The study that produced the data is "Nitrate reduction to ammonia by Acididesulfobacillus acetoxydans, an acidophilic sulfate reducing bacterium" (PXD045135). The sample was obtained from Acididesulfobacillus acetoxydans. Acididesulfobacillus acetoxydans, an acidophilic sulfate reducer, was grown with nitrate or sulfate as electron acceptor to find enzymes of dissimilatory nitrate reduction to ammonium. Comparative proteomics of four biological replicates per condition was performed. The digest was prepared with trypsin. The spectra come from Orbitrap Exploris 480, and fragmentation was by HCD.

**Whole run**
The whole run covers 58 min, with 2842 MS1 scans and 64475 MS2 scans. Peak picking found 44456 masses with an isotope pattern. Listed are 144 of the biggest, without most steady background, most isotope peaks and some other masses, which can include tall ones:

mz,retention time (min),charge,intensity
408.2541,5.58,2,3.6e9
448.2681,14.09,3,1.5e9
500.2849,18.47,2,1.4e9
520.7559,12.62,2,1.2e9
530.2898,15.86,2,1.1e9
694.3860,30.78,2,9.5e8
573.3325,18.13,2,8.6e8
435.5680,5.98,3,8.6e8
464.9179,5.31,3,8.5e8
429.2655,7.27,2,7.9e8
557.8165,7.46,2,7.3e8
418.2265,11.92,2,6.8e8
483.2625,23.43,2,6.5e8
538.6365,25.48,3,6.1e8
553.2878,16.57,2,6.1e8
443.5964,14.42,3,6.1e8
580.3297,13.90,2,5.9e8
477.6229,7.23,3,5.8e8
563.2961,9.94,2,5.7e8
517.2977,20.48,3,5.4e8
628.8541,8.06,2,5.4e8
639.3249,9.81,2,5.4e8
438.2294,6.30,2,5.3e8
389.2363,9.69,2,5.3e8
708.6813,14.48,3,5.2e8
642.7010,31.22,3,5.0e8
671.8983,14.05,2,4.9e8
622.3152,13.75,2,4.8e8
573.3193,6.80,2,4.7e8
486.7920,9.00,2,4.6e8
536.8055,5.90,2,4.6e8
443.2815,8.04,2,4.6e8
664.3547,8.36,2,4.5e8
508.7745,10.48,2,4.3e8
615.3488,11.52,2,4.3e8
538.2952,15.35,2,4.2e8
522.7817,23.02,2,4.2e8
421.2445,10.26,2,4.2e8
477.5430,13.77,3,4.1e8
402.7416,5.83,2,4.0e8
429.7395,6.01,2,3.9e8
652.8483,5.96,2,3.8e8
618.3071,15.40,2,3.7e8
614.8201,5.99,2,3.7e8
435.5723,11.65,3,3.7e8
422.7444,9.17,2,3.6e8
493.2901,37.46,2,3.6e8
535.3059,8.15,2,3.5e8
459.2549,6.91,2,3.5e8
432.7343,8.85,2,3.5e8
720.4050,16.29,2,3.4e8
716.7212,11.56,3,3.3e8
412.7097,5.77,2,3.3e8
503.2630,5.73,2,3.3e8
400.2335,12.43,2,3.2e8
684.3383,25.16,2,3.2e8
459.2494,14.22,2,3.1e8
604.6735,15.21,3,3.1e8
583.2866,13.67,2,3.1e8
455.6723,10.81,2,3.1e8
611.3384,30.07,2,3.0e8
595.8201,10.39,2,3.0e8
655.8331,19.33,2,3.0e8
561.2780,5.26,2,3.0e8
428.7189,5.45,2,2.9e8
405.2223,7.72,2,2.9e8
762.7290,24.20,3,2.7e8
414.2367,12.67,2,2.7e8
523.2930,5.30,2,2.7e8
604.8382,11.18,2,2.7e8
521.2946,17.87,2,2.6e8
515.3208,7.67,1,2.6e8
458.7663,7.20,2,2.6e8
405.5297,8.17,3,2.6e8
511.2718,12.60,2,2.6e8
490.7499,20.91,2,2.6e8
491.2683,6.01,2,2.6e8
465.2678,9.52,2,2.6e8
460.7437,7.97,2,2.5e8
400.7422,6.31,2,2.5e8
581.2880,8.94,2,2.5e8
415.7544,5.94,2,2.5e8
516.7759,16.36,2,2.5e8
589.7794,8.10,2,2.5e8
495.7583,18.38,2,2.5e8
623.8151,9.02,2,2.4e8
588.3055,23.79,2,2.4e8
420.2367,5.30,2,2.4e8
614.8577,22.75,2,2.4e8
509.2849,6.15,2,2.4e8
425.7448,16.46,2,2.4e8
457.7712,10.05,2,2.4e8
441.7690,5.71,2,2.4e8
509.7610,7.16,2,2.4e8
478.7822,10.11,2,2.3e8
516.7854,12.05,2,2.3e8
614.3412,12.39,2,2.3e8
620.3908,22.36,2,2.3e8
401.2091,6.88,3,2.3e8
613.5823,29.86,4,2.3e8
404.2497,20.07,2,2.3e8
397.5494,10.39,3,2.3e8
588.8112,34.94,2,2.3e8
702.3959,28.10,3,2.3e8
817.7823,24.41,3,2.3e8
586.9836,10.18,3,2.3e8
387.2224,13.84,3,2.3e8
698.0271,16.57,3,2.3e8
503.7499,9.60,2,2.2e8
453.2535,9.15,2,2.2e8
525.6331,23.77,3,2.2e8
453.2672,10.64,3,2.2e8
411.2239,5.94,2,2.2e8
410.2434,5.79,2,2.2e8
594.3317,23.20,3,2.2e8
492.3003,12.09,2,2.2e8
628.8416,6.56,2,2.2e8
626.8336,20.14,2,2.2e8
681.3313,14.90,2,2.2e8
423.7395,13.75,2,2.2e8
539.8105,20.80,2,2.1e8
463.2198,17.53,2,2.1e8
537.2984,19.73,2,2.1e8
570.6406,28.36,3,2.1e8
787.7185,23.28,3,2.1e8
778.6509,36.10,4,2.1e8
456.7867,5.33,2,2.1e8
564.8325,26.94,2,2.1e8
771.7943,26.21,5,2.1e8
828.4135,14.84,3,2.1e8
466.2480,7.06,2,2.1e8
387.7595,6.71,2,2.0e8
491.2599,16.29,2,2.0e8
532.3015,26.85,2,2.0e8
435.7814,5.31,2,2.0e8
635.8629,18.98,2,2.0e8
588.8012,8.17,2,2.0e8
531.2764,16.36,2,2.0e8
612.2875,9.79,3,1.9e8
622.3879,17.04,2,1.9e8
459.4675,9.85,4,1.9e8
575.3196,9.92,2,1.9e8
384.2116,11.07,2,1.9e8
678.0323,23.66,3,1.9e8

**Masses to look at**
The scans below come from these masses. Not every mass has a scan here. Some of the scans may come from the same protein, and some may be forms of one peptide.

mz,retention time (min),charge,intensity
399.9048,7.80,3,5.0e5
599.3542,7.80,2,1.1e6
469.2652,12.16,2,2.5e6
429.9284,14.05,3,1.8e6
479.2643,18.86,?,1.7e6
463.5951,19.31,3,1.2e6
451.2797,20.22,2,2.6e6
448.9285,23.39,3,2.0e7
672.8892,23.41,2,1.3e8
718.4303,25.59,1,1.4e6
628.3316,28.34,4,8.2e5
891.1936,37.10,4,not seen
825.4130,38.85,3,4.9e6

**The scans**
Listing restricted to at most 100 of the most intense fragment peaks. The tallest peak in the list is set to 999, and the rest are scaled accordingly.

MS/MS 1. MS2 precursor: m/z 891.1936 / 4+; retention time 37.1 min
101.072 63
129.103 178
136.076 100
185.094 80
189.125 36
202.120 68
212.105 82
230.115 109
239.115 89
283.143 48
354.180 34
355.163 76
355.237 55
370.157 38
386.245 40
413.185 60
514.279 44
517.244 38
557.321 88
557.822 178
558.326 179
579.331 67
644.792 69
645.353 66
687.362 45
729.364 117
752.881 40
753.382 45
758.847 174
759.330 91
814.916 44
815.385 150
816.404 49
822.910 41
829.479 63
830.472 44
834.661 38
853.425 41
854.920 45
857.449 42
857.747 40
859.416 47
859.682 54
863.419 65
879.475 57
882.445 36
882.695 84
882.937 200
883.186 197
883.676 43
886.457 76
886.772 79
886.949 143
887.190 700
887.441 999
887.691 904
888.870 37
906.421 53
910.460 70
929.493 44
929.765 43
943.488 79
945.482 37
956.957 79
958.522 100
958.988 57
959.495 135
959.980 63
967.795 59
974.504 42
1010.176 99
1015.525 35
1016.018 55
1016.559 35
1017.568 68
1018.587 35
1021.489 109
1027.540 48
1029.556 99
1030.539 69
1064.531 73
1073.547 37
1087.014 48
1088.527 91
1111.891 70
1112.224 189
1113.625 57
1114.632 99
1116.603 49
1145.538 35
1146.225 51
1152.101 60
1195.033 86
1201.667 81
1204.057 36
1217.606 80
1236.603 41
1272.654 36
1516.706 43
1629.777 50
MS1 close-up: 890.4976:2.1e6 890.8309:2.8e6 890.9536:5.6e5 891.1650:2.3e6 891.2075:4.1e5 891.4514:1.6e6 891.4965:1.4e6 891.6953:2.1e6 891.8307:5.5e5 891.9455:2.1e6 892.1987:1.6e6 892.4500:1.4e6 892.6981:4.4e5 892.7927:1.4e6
Ranked matches:
1. [-17.0265]-QTAAYGHFGRTDLDLPWEM[+15.9949]TDKAEALKEQAGL 90%
Source protein: S-adenosylmethionine synthase (metK, A0A8S0X6W3)
Fragment annotation:
* 101.072 = imm Q
* 136.076 = imm Y
* 185.094 = a(2)
* 189.125 = y(2)
* 355.163 = b(4)
* 579.331 = y(11)²⁺
* 644.792 = b(12)²⁺
* 645.353 = y(6)
* 687.362 = y(13)²⁺
* 758.847 = b(14)²⁺
* 815.385 = b(15)²⁺
* 816.404 = y(15)-H2O²⁺
* 829.479 = y(8)
* 854.920 = b(16)-H2O²⁺
* 863.419 = y(31)⁴⁺
* 956.957 = b(17)²⁺
* 958.522 = y(9)
* 1021.489 = b(18)²⁺
* 1029.556 = y(10)
* 1145.538 = b(20)²⁺
* 1236.603 = y(22)-H2O²⁺
* 1516.706 = b(14)
* 1629.777 = b(15)

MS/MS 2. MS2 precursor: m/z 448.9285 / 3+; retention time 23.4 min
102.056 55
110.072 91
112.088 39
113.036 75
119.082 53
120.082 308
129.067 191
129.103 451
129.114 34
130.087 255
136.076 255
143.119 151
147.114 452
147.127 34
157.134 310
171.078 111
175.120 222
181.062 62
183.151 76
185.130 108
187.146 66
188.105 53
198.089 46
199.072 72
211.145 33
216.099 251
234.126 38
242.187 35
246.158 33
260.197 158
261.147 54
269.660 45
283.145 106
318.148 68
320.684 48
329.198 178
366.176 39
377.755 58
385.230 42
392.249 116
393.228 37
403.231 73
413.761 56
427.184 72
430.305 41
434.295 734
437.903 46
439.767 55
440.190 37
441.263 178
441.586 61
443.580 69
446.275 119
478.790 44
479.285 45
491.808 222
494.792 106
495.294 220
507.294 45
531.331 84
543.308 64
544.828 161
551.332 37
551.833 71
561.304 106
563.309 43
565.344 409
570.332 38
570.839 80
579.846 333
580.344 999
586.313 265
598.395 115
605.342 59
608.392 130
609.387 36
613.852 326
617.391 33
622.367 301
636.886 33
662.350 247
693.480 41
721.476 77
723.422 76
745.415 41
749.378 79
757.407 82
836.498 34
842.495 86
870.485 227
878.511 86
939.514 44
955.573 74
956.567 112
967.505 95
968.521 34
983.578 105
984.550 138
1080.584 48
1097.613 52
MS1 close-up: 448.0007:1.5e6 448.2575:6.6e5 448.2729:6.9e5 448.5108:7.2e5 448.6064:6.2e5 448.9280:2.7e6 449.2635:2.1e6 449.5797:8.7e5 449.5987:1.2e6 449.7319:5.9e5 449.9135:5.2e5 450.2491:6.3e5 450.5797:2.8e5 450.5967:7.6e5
Ranked matches:
1. TNFDLRPAGIIK 99%
Source protein: S-adenosylmethionine synthase (metK, A0A8S0X6W3)
Fragment annotation:
* 112.088 = imm R-NH3
* 120.082 = imm F
* 129.103 = y(1)-H2O
* 129.114 = imm R
* 130.087 = y(1)-NH3
* 147.114 = y(1)
* 187.146 = y(3)²⁺
* 188.105 = a(2)
* 198.089 = b(2)-H2O
* 199.072 = b(2)-NH3
* 216.099 = b(2)
* 242.187 = y(2)-H2O
* 260.197 = y(2)
* 377.755 = y(7)²⁺
* 430.305 = y(4)
* 434.295 = y(8)²⁺
* 491.808 = y(9)²⁺
* 565.344 = y(10)²⁺
* 598.395 = y(6)
* 613.852 = y(11)-NH3²⁺
* 622.367 = y(11)²⁺
Further peaks fit a co-eluting peptide: GIRNPFTDSLAR [z=3] - y(1) 175.120, y(2) 246.158, b(4) 441.263, y(4) 446.275, y(5) 561.304, y(6) 662.350

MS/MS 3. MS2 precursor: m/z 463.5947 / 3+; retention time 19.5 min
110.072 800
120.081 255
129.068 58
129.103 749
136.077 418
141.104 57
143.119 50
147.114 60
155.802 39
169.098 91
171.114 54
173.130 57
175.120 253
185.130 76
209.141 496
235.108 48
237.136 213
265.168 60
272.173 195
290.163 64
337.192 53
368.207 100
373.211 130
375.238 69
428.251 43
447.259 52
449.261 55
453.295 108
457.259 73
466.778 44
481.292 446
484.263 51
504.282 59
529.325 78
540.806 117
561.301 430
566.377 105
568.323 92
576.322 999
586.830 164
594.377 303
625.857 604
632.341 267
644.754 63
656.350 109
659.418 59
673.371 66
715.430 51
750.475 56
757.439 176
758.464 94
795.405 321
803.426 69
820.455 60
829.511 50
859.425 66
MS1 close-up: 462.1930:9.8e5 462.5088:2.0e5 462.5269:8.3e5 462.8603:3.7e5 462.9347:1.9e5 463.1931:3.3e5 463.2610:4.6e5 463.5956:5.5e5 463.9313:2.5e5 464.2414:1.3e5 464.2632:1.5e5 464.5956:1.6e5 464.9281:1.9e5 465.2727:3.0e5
Ranked matches:
1. RPNLIYAGESIR 99%
Source protein: LysM domain protein (DEACI_1312, A0A8S0W7E3)
Fragment annotation:
* 136.077 = imm Y
* 175.120 = y(1)
* 237.136 = b(2)-NH3
* 368.207 = b(3)
* 375.238 = y(3)
* 453.295 = a(4)
* 481.292 = b(4)
* 504.282 = y(4)
* 561.301 = y(5)
* 566.377 = a(5)
* 594.377 = b(5)
* 632.341 = y(6)
* 757.439 = b(6)
* 795.405 = y(7)

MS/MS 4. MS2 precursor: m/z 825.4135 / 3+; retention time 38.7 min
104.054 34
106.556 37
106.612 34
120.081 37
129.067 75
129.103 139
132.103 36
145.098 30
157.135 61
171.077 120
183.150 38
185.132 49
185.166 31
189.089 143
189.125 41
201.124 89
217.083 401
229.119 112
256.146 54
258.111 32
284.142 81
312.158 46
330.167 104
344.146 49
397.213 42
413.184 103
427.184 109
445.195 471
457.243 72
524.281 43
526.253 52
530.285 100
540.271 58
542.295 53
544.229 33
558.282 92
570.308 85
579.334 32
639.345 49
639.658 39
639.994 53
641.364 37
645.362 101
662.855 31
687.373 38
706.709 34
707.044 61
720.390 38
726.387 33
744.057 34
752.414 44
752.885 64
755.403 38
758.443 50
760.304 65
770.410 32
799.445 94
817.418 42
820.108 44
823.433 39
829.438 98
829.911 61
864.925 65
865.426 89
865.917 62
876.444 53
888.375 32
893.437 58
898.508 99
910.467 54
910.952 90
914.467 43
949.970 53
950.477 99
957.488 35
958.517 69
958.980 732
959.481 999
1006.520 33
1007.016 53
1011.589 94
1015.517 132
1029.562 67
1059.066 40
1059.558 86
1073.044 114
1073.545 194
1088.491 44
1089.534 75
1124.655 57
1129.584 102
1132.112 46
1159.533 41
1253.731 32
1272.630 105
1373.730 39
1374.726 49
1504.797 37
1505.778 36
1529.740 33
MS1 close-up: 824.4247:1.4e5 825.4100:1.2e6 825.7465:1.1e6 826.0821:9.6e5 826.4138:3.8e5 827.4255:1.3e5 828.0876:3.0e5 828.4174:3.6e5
Relative to scan 1, this peptide measures about 1087.53 Da lighter. Recurring here: scan 1's y(2), y(6), y(9), y(10), y(11)²⁺ and y(13)²⁺.
Ranked matches:
1. TDLDLPWEMTDKAEALKEQAGL 99%
Source protein: S-adenosylmethionine synthase (metK, A0A8S0X6W3)
Fragment annotation:
* 104.054 = imm M
* 132.103 = y(1)
* 189.089 = a(2)
* 189.125 = y(2)
* 217.083 = b(2)
* 312.158 = b(3)-H2O
* 330.167 = b(3)
* 344.146 = internal DLD
* 413.184 = internal PWE
* 427.184 = b(4)-H2O
* 445.195 = b(4)
* 457.243 = internal KEQA
* 530.285 = a(5)
* 540.271 = b(5)-H2O
* 544.229 = internal PWEM
* 558.282 = b(5)
* 579.334 = y(11)²⁺
* 645.362 = y(6)
* 687.373 = y(13)²⁺
* 752.885 = y(14)²⁺
* 758.443 = y(7)
* 760.304 = internal PWEMTD
* 817.418 = y(15)²⁺
* 910.467 = y(16)²⁺
* 949.970 = y(17)-H2O²⁺
* 950.477 = y(17)-NH3²⁺
* 958.517 = y(9)
* 958.980 = y(17)²⁺
* 959.481 = y(17)²⁺ iso1
* 1006.520 = y(18)-H2O²⁺
* 1007.016 = y(18)-NH3²⁺
* 1015.517 = y(18)²⁺
* 1029.562 = y(10)
* 1073.044 = y(19)²⁺
* 1073.545 = y(19)²⁺ iso1
* 1129.584 = y(20)²⁺
* 1373.730 = y(13)
* 1374.726 = y(13) iso1
* 1504.797 = y(14)

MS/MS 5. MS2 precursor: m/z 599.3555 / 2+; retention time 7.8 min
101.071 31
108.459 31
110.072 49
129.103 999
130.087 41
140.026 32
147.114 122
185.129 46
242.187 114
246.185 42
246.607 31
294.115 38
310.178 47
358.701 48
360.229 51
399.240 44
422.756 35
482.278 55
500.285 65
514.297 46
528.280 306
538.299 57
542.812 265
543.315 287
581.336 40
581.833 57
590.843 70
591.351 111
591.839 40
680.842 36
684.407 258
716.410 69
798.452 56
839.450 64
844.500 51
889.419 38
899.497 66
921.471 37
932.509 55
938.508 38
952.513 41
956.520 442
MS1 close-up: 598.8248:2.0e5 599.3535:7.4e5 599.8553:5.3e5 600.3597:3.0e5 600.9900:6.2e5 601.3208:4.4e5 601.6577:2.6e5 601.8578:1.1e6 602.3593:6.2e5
Ranked matches:
1. LKGTNPNINVK 99%
Source protein: YbbR protein (DEACI_1003, A0A8S0X3T2)
Fragment annotation:
* 129.103 = y(1)-H2O
* 130.087 = y(1)-NH3
* 147.114 = y(1)
* 242.187 = b(2)
* 246.185 = y(2)
* 360.229 = y(3)
* 514.297 = b(5)
* 538.299 = internal PNINV
* 542.812 = y(10)²⁺
* 543.315 = y(10)²⁺ iso1
* 590.843 = p-NH3²⁺
* 684.407 = y(6)
* 798.452 = y(7)
* 899.497 = y(8)
* 938.508 = y(9)-H2O
* 952.513 = b(9)
* 956.520 = y(9)

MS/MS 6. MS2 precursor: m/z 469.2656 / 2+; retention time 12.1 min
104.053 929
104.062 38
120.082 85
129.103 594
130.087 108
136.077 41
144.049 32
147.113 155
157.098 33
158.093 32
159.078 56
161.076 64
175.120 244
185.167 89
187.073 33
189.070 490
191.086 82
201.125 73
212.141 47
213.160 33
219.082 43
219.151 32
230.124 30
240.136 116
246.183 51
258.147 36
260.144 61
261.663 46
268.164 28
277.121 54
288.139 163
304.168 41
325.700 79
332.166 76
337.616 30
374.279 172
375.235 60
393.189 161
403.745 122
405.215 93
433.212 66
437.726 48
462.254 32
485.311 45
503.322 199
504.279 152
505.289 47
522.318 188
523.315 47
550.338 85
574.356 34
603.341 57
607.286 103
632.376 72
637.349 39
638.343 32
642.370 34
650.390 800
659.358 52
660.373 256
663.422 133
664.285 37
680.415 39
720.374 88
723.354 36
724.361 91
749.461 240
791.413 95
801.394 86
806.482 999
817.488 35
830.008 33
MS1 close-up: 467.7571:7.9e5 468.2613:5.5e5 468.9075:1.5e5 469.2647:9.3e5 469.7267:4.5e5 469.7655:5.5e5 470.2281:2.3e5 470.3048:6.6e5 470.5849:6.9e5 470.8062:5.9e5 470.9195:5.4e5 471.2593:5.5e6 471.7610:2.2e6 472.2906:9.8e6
Ranked matches:
1. MGVFEKVK 99%
Source protein: Acyl carrier protein (acpP, A0A8S0XCP7)
Fragment annotation:
* 104.053 = imm M
* 120.082 = imm F
* 129.103 = y(1)-H2O
* 130.087 = y(1)-NH3
* 147.113 = y(1)
* 157.098 = internal GV
* 161.076 = a(2)
* 189.070 = b(2)
* 240.136 = internal EK-H2O
* 246.183 = y(2)
* 258.147 = internal EK
* 260.144 = a(3)
* 277.121 = internal FE
* 288.139 = b(3)
* 304.168 = internal GVF
* 325.700 = y(5)²⁺
* 374.279 = y(3)
* 375.235 = y(6)²⁺
* 403.745 = y(7)²⁺
* 405.215 = internal FEK
* 433.212 = internal GVFE
* 485.311 = y(4)-H2O
* 503.322 = y(4)
* 632.376 = y(5)-H2O
* 650.390 = y(5)
* 749.461 = y(6)
* 791.413 = b(7)
* 806.482 = y(7)

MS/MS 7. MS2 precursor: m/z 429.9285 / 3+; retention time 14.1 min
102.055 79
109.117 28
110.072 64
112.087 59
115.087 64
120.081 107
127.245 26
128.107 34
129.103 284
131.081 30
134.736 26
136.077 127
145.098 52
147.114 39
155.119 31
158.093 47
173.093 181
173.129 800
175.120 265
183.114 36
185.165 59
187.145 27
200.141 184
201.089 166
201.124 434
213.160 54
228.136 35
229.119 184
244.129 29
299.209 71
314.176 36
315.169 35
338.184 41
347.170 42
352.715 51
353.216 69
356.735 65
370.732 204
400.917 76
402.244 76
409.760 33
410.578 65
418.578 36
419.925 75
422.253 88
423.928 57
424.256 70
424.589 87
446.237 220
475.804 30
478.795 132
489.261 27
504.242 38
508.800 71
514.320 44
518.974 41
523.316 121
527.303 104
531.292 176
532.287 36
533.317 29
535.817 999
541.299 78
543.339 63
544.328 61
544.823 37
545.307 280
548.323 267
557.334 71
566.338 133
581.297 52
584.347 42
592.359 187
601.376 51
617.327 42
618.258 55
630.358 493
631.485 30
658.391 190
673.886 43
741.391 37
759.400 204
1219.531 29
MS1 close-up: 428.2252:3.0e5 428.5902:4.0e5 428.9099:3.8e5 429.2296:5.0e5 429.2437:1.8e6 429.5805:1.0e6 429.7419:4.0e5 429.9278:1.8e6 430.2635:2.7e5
Ranked matches:
1. SLNLRRPIYR 99%
Source protein: S-adenosylmethionine synthase (metK, A0A8S0X6W3)
Fragment annotation:
* 112.087 = imm R-NH3
* 136.077 = imm Y
* 158.093 = y(1)-NH3
* 173.129 = a(2)
* 175.120 = y(1)
* 183.114 = b(2)-H2O
* 200.141 = internal LN-CO
* 201.124 = b(2)
* 228.136 = internal LN
* 315.169 = b(3)
* 338.184 = y(2)
* 352.715 = y(5)²⁺
* 370.732 = b(6)²⁺
* 400.917 = y(9)³⁺
* 422.253 = y(6)-NH3²⁺
* 423.928 = p-H2O³⁺
* 424.256 = p-NH3³⁺
* 424.589 = p-NH3³⁺ iso1
* 475.804 = b(8)²⁺
* 478.795 = y(7)-NH3²⁺
* 531.292 = y(4)-NH3
* 535.817 = y(8)-NH3²⁺
* 544.328 = y(8)²⁺
* 548.323 = y(4)
* 557.334 = b(9)²⁺
* 566.338 = b(5)-H2O
* 592.359 = y(9)-NH3²⁺

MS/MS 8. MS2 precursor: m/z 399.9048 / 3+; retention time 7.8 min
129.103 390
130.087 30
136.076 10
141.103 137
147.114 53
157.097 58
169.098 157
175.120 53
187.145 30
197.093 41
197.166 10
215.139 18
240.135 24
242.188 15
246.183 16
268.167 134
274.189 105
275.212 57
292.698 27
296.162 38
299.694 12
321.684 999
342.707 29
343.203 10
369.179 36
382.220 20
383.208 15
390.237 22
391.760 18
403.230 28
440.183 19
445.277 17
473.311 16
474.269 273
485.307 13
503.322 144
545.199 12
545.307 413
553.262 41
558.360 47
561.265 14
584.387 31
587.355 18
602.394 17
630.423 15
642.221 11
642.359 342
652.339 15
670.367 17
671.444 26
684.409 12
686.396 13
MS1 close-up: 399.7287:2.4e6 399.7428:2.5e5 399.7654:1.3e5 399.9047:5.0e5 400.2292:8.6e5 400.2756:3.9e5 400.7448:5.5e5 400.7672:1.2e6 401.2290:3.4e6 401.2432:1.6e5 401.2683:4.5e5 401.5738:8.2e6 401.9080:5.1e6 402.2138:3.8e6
Same neutral mass as scan 5, in a different charge state and at about the same time. Recurring here: scan 5's b(2), y(1), y(2) and y(6).
Ranked matches:
1. LKGTNPNINVK 90%
Source protein: YbbR protein (DEACI_1003, A0A8S0X3T2)
Fragment annotation:
* 129.103 = y(1)-H2O
* 130.087 = y(1)-NH3
* 141.103 = b(3)-H2O²⁺
* 147.114 = y(1)
* 242.188 = b(2)
* 246.183 = y(2)
* 342.707 = y(6)²⁺
* 343.203 = y(3)-NH3
* 473.311 = y(4)
* 587.355 = y(5)
* 684.409 = y(6)

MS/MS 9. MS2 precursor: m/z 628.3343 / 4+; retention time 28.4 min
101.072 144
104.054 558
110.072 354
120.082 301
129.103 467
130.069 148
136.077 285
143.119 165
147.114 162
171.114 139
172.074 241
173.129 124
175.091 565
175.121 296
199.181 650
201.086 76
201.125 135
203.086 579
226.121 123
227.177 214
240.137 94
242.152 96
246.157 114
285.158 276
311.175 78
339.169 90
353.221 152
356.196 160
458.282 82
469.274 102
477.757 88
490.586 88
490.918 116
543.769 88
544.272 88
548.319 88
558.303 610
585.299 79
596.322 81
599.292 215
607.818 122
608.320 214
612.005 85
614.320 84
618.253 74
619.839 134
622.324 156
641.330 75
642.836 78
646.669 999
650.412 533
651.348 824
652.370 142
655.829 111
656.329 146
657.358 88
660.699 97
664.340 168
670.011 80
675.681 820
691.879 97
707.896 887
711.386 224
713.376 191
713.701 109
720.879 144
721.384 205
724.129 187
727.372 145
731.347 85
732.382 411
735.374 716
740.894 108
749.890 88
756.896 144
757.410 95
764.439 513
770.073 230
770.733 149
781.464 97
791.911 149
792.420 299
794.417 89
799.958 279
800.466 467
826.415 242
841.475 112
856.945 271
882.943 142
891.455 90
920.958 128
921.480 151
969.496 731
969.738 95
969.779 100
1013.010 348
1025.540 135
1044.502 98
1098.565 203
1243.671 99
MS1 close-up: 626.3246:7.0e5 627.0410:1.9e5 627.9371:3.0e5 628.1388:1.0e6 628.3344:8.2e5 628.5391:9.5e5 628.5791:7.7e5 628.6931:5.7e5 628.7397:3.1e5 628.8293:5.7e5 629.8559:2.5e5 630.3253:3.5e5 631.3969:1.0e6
Ranked matches:
1. MALGLSPQEAMKEVAKDYGTSKR 90%
Source protein: Ribosomal RNA small subunit methyltransferase I (rsmI, A0A8S0W6I1)
Fragment annotation:
* 101.072 = imm Q
* 104.054 = imm M
* 136.077 = imm Y
* 175.091 = a(2)
* 175.121 = y(1)
* 203.086 = b(2)
* 242.152 = internal ALG
* 246.157 = y(4)²⁺
* 356.196 = y(6)²⁺
* 477.757 = y(8)²⁺
* 548.319 = y(5)
* 614.320 = y(16)³⁺
* 646.669 = y(17)³⁺
* 675.681 = y(18)³⁺
* 711.386 = y(6)
* 713.376 = y(19)³⁺
* 732.382 = y(20)³⁺
* 756.896 = y(13)²⁺
* 770.073 = y(21)³⁺
* 792.420 = y(14)²⁺
* 826.415 = y(7)
* 856.945 = y(15)²⁺
* 891.455 = b(17)-H2O²⁺
* 920.958 = y(16)²⁺
* 969.496 = y(17)²⁺
* 1013.010 = y(18)²⁺
* 1025.540 = y(9)

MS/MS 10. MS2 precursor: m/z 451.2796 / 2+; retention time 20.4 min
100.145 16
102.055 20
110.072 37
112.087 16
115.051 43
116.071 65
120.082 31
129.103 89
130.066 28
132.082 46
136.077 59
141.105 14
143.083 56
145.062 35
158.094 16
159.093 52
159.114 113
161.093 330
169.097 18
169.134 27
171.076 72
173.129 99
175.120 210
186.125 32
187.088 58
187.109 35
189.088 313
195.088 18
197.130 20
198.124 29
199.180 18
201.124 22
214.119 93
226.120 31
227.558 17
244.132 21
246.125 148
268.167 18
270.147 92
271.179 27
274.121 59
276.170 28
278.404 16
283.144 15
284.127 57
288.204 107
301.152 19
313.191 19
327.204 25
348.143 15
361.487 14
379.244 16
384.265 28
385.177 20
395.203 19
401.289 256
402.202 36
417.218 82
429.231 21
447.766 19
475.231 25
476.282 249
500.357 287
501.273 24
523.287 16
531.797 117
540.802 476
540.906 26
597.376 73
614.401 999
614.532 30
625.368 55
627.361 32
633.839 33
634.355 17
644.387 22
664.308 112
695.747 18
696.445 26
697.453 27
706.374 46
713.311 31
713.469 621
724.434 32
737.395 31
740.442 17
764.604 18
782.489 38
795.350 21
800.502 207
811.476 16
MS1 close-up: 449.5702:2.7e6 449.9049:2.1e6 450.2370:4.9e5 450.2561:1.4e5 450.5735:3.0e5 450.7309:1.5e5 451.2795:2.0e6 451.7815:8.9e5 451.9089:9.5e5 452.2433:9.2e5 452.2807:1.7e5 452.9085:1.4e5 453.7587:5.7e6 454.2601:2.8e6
Ranked matches:
1. TSVNVLLR 99%
Source protein: LysM domain protein (DEACI_1312, A0A8S0W7E3)
Fragment annotation:
* 112.087 = imm R-NH3
* 158.094 = y(1)-NH3
* 159.114 = internal SV-CO
* 161.093 = a(2)
* 169.097 = internal SV-H2O
* 171.076 = b(2)-H2O
* 175.120 = y(1)
* 186.125 = internal VN-CO
* 187.109 = internal SV
* 189.088 = b(2)
* 214.119 = internal VN
* 270.147 = b(3)-H2O
* 271.179 = y(2)-NH3
* 283.144 = internal SVN-H2O
* 288.204 = y(2)
* 301.152 = internal SVN
* 313.191 = internal VNV
* 327.204 = internal NVL
* 384.265 = y(3)-NH3
* 385.177 = b(4)-NH3
* 401.289 = y(3)
* 402.202 = b(4)
* 500.357 = y(4)
* 501.273 = b(5)
* 597.376 = y(5)-NH3
* 614.401 = y(5)
* 696.445 = y(6)-NH3
* 713.469 = y(6)
* 782.489 = y(7)-H2O
* 800.502 = y(7)

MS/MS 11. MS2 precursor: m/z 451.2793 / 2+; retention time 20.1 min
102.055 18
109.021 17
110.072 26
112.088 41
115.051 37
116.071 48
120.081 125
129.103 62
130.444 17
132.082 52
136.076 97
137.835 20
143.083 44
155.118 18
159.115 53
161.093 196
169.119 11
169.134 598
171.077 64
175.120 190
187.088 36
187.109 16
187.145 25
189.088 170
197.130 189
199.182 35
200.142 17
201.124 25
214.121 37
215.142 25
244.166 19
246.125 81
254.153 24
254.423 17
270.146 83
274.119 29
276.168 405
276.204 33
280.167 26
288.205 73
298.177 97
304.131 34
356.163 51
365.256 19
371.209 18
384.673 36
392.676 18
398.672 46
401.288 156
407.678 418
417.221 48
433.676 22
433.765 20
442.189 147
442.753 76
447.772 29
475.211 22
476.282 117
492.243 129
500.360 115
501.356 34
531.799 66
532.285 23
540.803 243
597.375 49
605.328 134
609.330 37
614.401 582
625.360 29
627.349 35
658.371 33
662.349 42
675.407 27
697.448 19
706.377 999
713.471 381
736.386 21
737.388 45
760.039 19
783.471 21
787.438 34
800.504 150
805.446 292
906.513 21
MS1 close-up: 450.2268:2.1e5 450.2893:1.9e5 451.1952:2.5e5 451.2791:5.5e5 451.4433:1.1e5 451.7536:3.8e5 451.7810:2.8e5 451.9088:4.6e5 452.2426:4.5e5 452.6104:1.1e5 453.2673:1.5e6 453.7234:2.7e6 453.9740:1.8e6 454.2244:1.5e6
Same precursor as scan 10 and at about the same time. Shared peaks include scan 10's b(2), y(1), y(2), y(3), y(4), y(5), y(6) and y(7).
Ranked matches:
1. TSVNVLLR 99%
Source protein: LysM domain protein (DEACI_1312, A0A8S0W7E3)
Fragment annotation:
* 112.088 = imm R-NH3
* 161.093 = a(2)
* 171.077 = b(2)-H2O
* 175.120 = y(1)
* 189.088 = b(2)
* 270.146 = b(3)-H2O
* 288.205 = y(2)
* 401.288 = y(3)
* 500.360 = y(4)
* 597.375 = y(5)-NH3
* 614.401 = y(5)
* 713.471 = y(6)
* 783.471 = y(7)-NH3
* 800.504 = y(7)

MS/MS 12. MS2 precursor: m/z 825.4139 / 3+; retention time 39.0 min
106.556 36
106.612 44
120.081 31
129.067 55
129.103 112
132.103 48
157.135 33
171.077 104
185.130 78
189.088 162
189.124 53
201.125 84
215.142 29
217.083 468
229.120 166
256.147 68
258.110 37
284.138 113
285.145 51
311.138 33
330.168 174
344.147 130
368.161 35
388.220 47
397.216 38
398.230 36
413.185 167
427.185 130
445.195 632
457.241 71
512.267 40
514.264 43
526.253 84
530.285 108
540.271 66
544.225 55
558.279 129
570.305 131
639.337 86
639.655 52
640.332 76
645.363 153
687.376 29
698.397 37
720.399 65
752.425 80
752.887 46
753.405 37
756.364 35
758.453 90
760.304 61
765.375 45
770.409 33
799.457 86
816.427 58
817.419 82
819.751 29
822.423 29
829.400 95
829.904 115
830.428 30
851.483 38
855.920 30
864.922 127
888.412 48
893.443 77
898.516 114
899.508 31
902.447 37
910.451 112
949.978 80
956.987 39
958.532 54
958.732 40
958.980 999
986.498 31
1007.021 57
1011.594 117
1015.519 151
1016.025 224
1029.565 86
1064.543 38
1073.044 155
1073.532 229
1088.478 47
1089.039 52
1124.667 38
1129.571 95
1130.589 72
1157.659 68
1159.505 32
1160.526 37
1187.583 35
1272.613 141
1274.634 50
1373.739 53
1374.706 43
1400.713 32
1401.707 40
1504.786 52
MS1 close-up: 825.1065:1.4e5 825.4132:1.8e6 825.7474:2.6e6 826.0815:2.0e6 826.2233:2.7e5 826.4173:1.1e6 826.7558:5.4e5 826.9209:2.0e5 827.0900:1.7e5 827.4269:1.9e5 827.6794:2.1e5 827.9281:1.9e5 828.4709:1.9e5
The same precursor as scan 4 and at about the same time. The peaks in common include that scan's y(14), y(14)²⁺, y(15)²⁺, y(16)²⁺, y(17)²⁺, y(18)²⁺, y(19)²⁺ and y(20)²⁺.
Ranked matches:
1. TDLDLPWEMTDKAEALKEQAGL 99%
Source protein: S-adenosylmethionine synthase (metK, A0A8S0X6W3)
Fragment annotation:
* 129.067 = internal AG
* 132.103 = y(1)
* 157.135 = internal AL-CO
* 185.130 = internal AL
* 189.088 = a(2)
* 189.124 = y(2)
* 201.125 = internal DL-CO
* 217.083 = b(2)
* 229.120 = internal DL
* 256.147 = internal PW-CO
* 258.110 = internal EQ
* 284.138 = internal PW
* 330.168 = b(3)
* 344.147 = internal DLD
* 388.220 = y(4)
* 413.185 = internal PWE
* 427.185 = b(4)-H2O
* 445.195 = b(4)
* 457.241 = internal KEQA
* 530.285 = a(5)
* 540.271 = b(5)-H2O
* 544.225 = internal PWEM
* 558.279 = b(5)
* 645.363 = y(6)
* 687.376 = y(13)²⁺
* 752.887 = y(14)²⁺
* 758.453 = y(7)
* 760.304 = internal PWEMTD
* 817.419 = y(15)²⁺
* 819.751 = p-NH3³⁺
* 910.451 = y(16)²⁺
* 949.978 = y(17)-H2O²⁺
* 958.532 = y(9)
* 958.980 = y(17)²⁺
* 1007.021 = y(18)-NH3²⁺
* 1015.519 = y(18)²⁺
* 1016.025 = y(18)²⁺ iso1
* 1029.565 = y(10)
* 1064.543 = y(19)-NH3²⁺
* 1073.044 = y(19)²⁺
* 1129.571 = y(20)²⁺
* 1157.659 = y(11)
* 1373.739 = y(13)
* 1504.786 = y(14)

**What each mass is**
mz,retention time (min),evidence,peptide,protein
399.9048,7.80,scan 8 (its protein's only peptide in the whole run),LKGTNPNINVK,YbbR protein (A0A8S0X3T2) (rests on one peptide)
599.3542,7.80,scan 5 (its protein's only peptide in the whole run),LKGTNPNINVK,YbbR protein (A0A8S0X3T2) (rests on one peptide)
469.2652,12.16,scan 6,MGVFEKVK,acpP
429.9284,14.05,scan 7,SLNLRRPIYR,metK
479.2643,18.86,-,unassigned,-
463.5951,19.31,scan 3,RPNLIYAGESIR,LysM domain protein (A0A8S0W7E3)
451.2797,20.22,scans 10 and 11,TSVNVLLR,LysM domain protein (A0A8S0W7E3)
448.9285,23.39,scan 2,TNFDLRPAGIIK,metK
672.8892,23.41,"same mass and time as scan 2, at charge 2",TNFDLRPAGIIK,metK
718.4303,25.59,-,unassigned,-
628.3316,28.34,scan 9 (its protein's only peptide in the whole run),MALGLSPQEAMKEVAKDYGTSKR,rsmI (rests on one peptide)
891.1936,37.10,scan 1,[-17.0265]-QTAAYGHFGRTDLDLPWEM[+15.9949]TDKAEALKEQAGL,metK
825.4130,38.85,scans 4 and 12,TDLDLPWEMTDKAEALKEQAGL,metK

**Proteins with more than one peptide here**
- Scans 1, 2, 4, 7 and 12: 4 peptides of S-adenosylmethionine synthase (metK, A0A8S0X6W3). These scans cover residues 343-396 of its 396 residues.
- Scans 3, 10 and 11: 2 peptides of LysM domain protein (DEACI_1312, A0A8S0W7E3). These scans cover residues 19-26 and 34-45 of its 47 residues.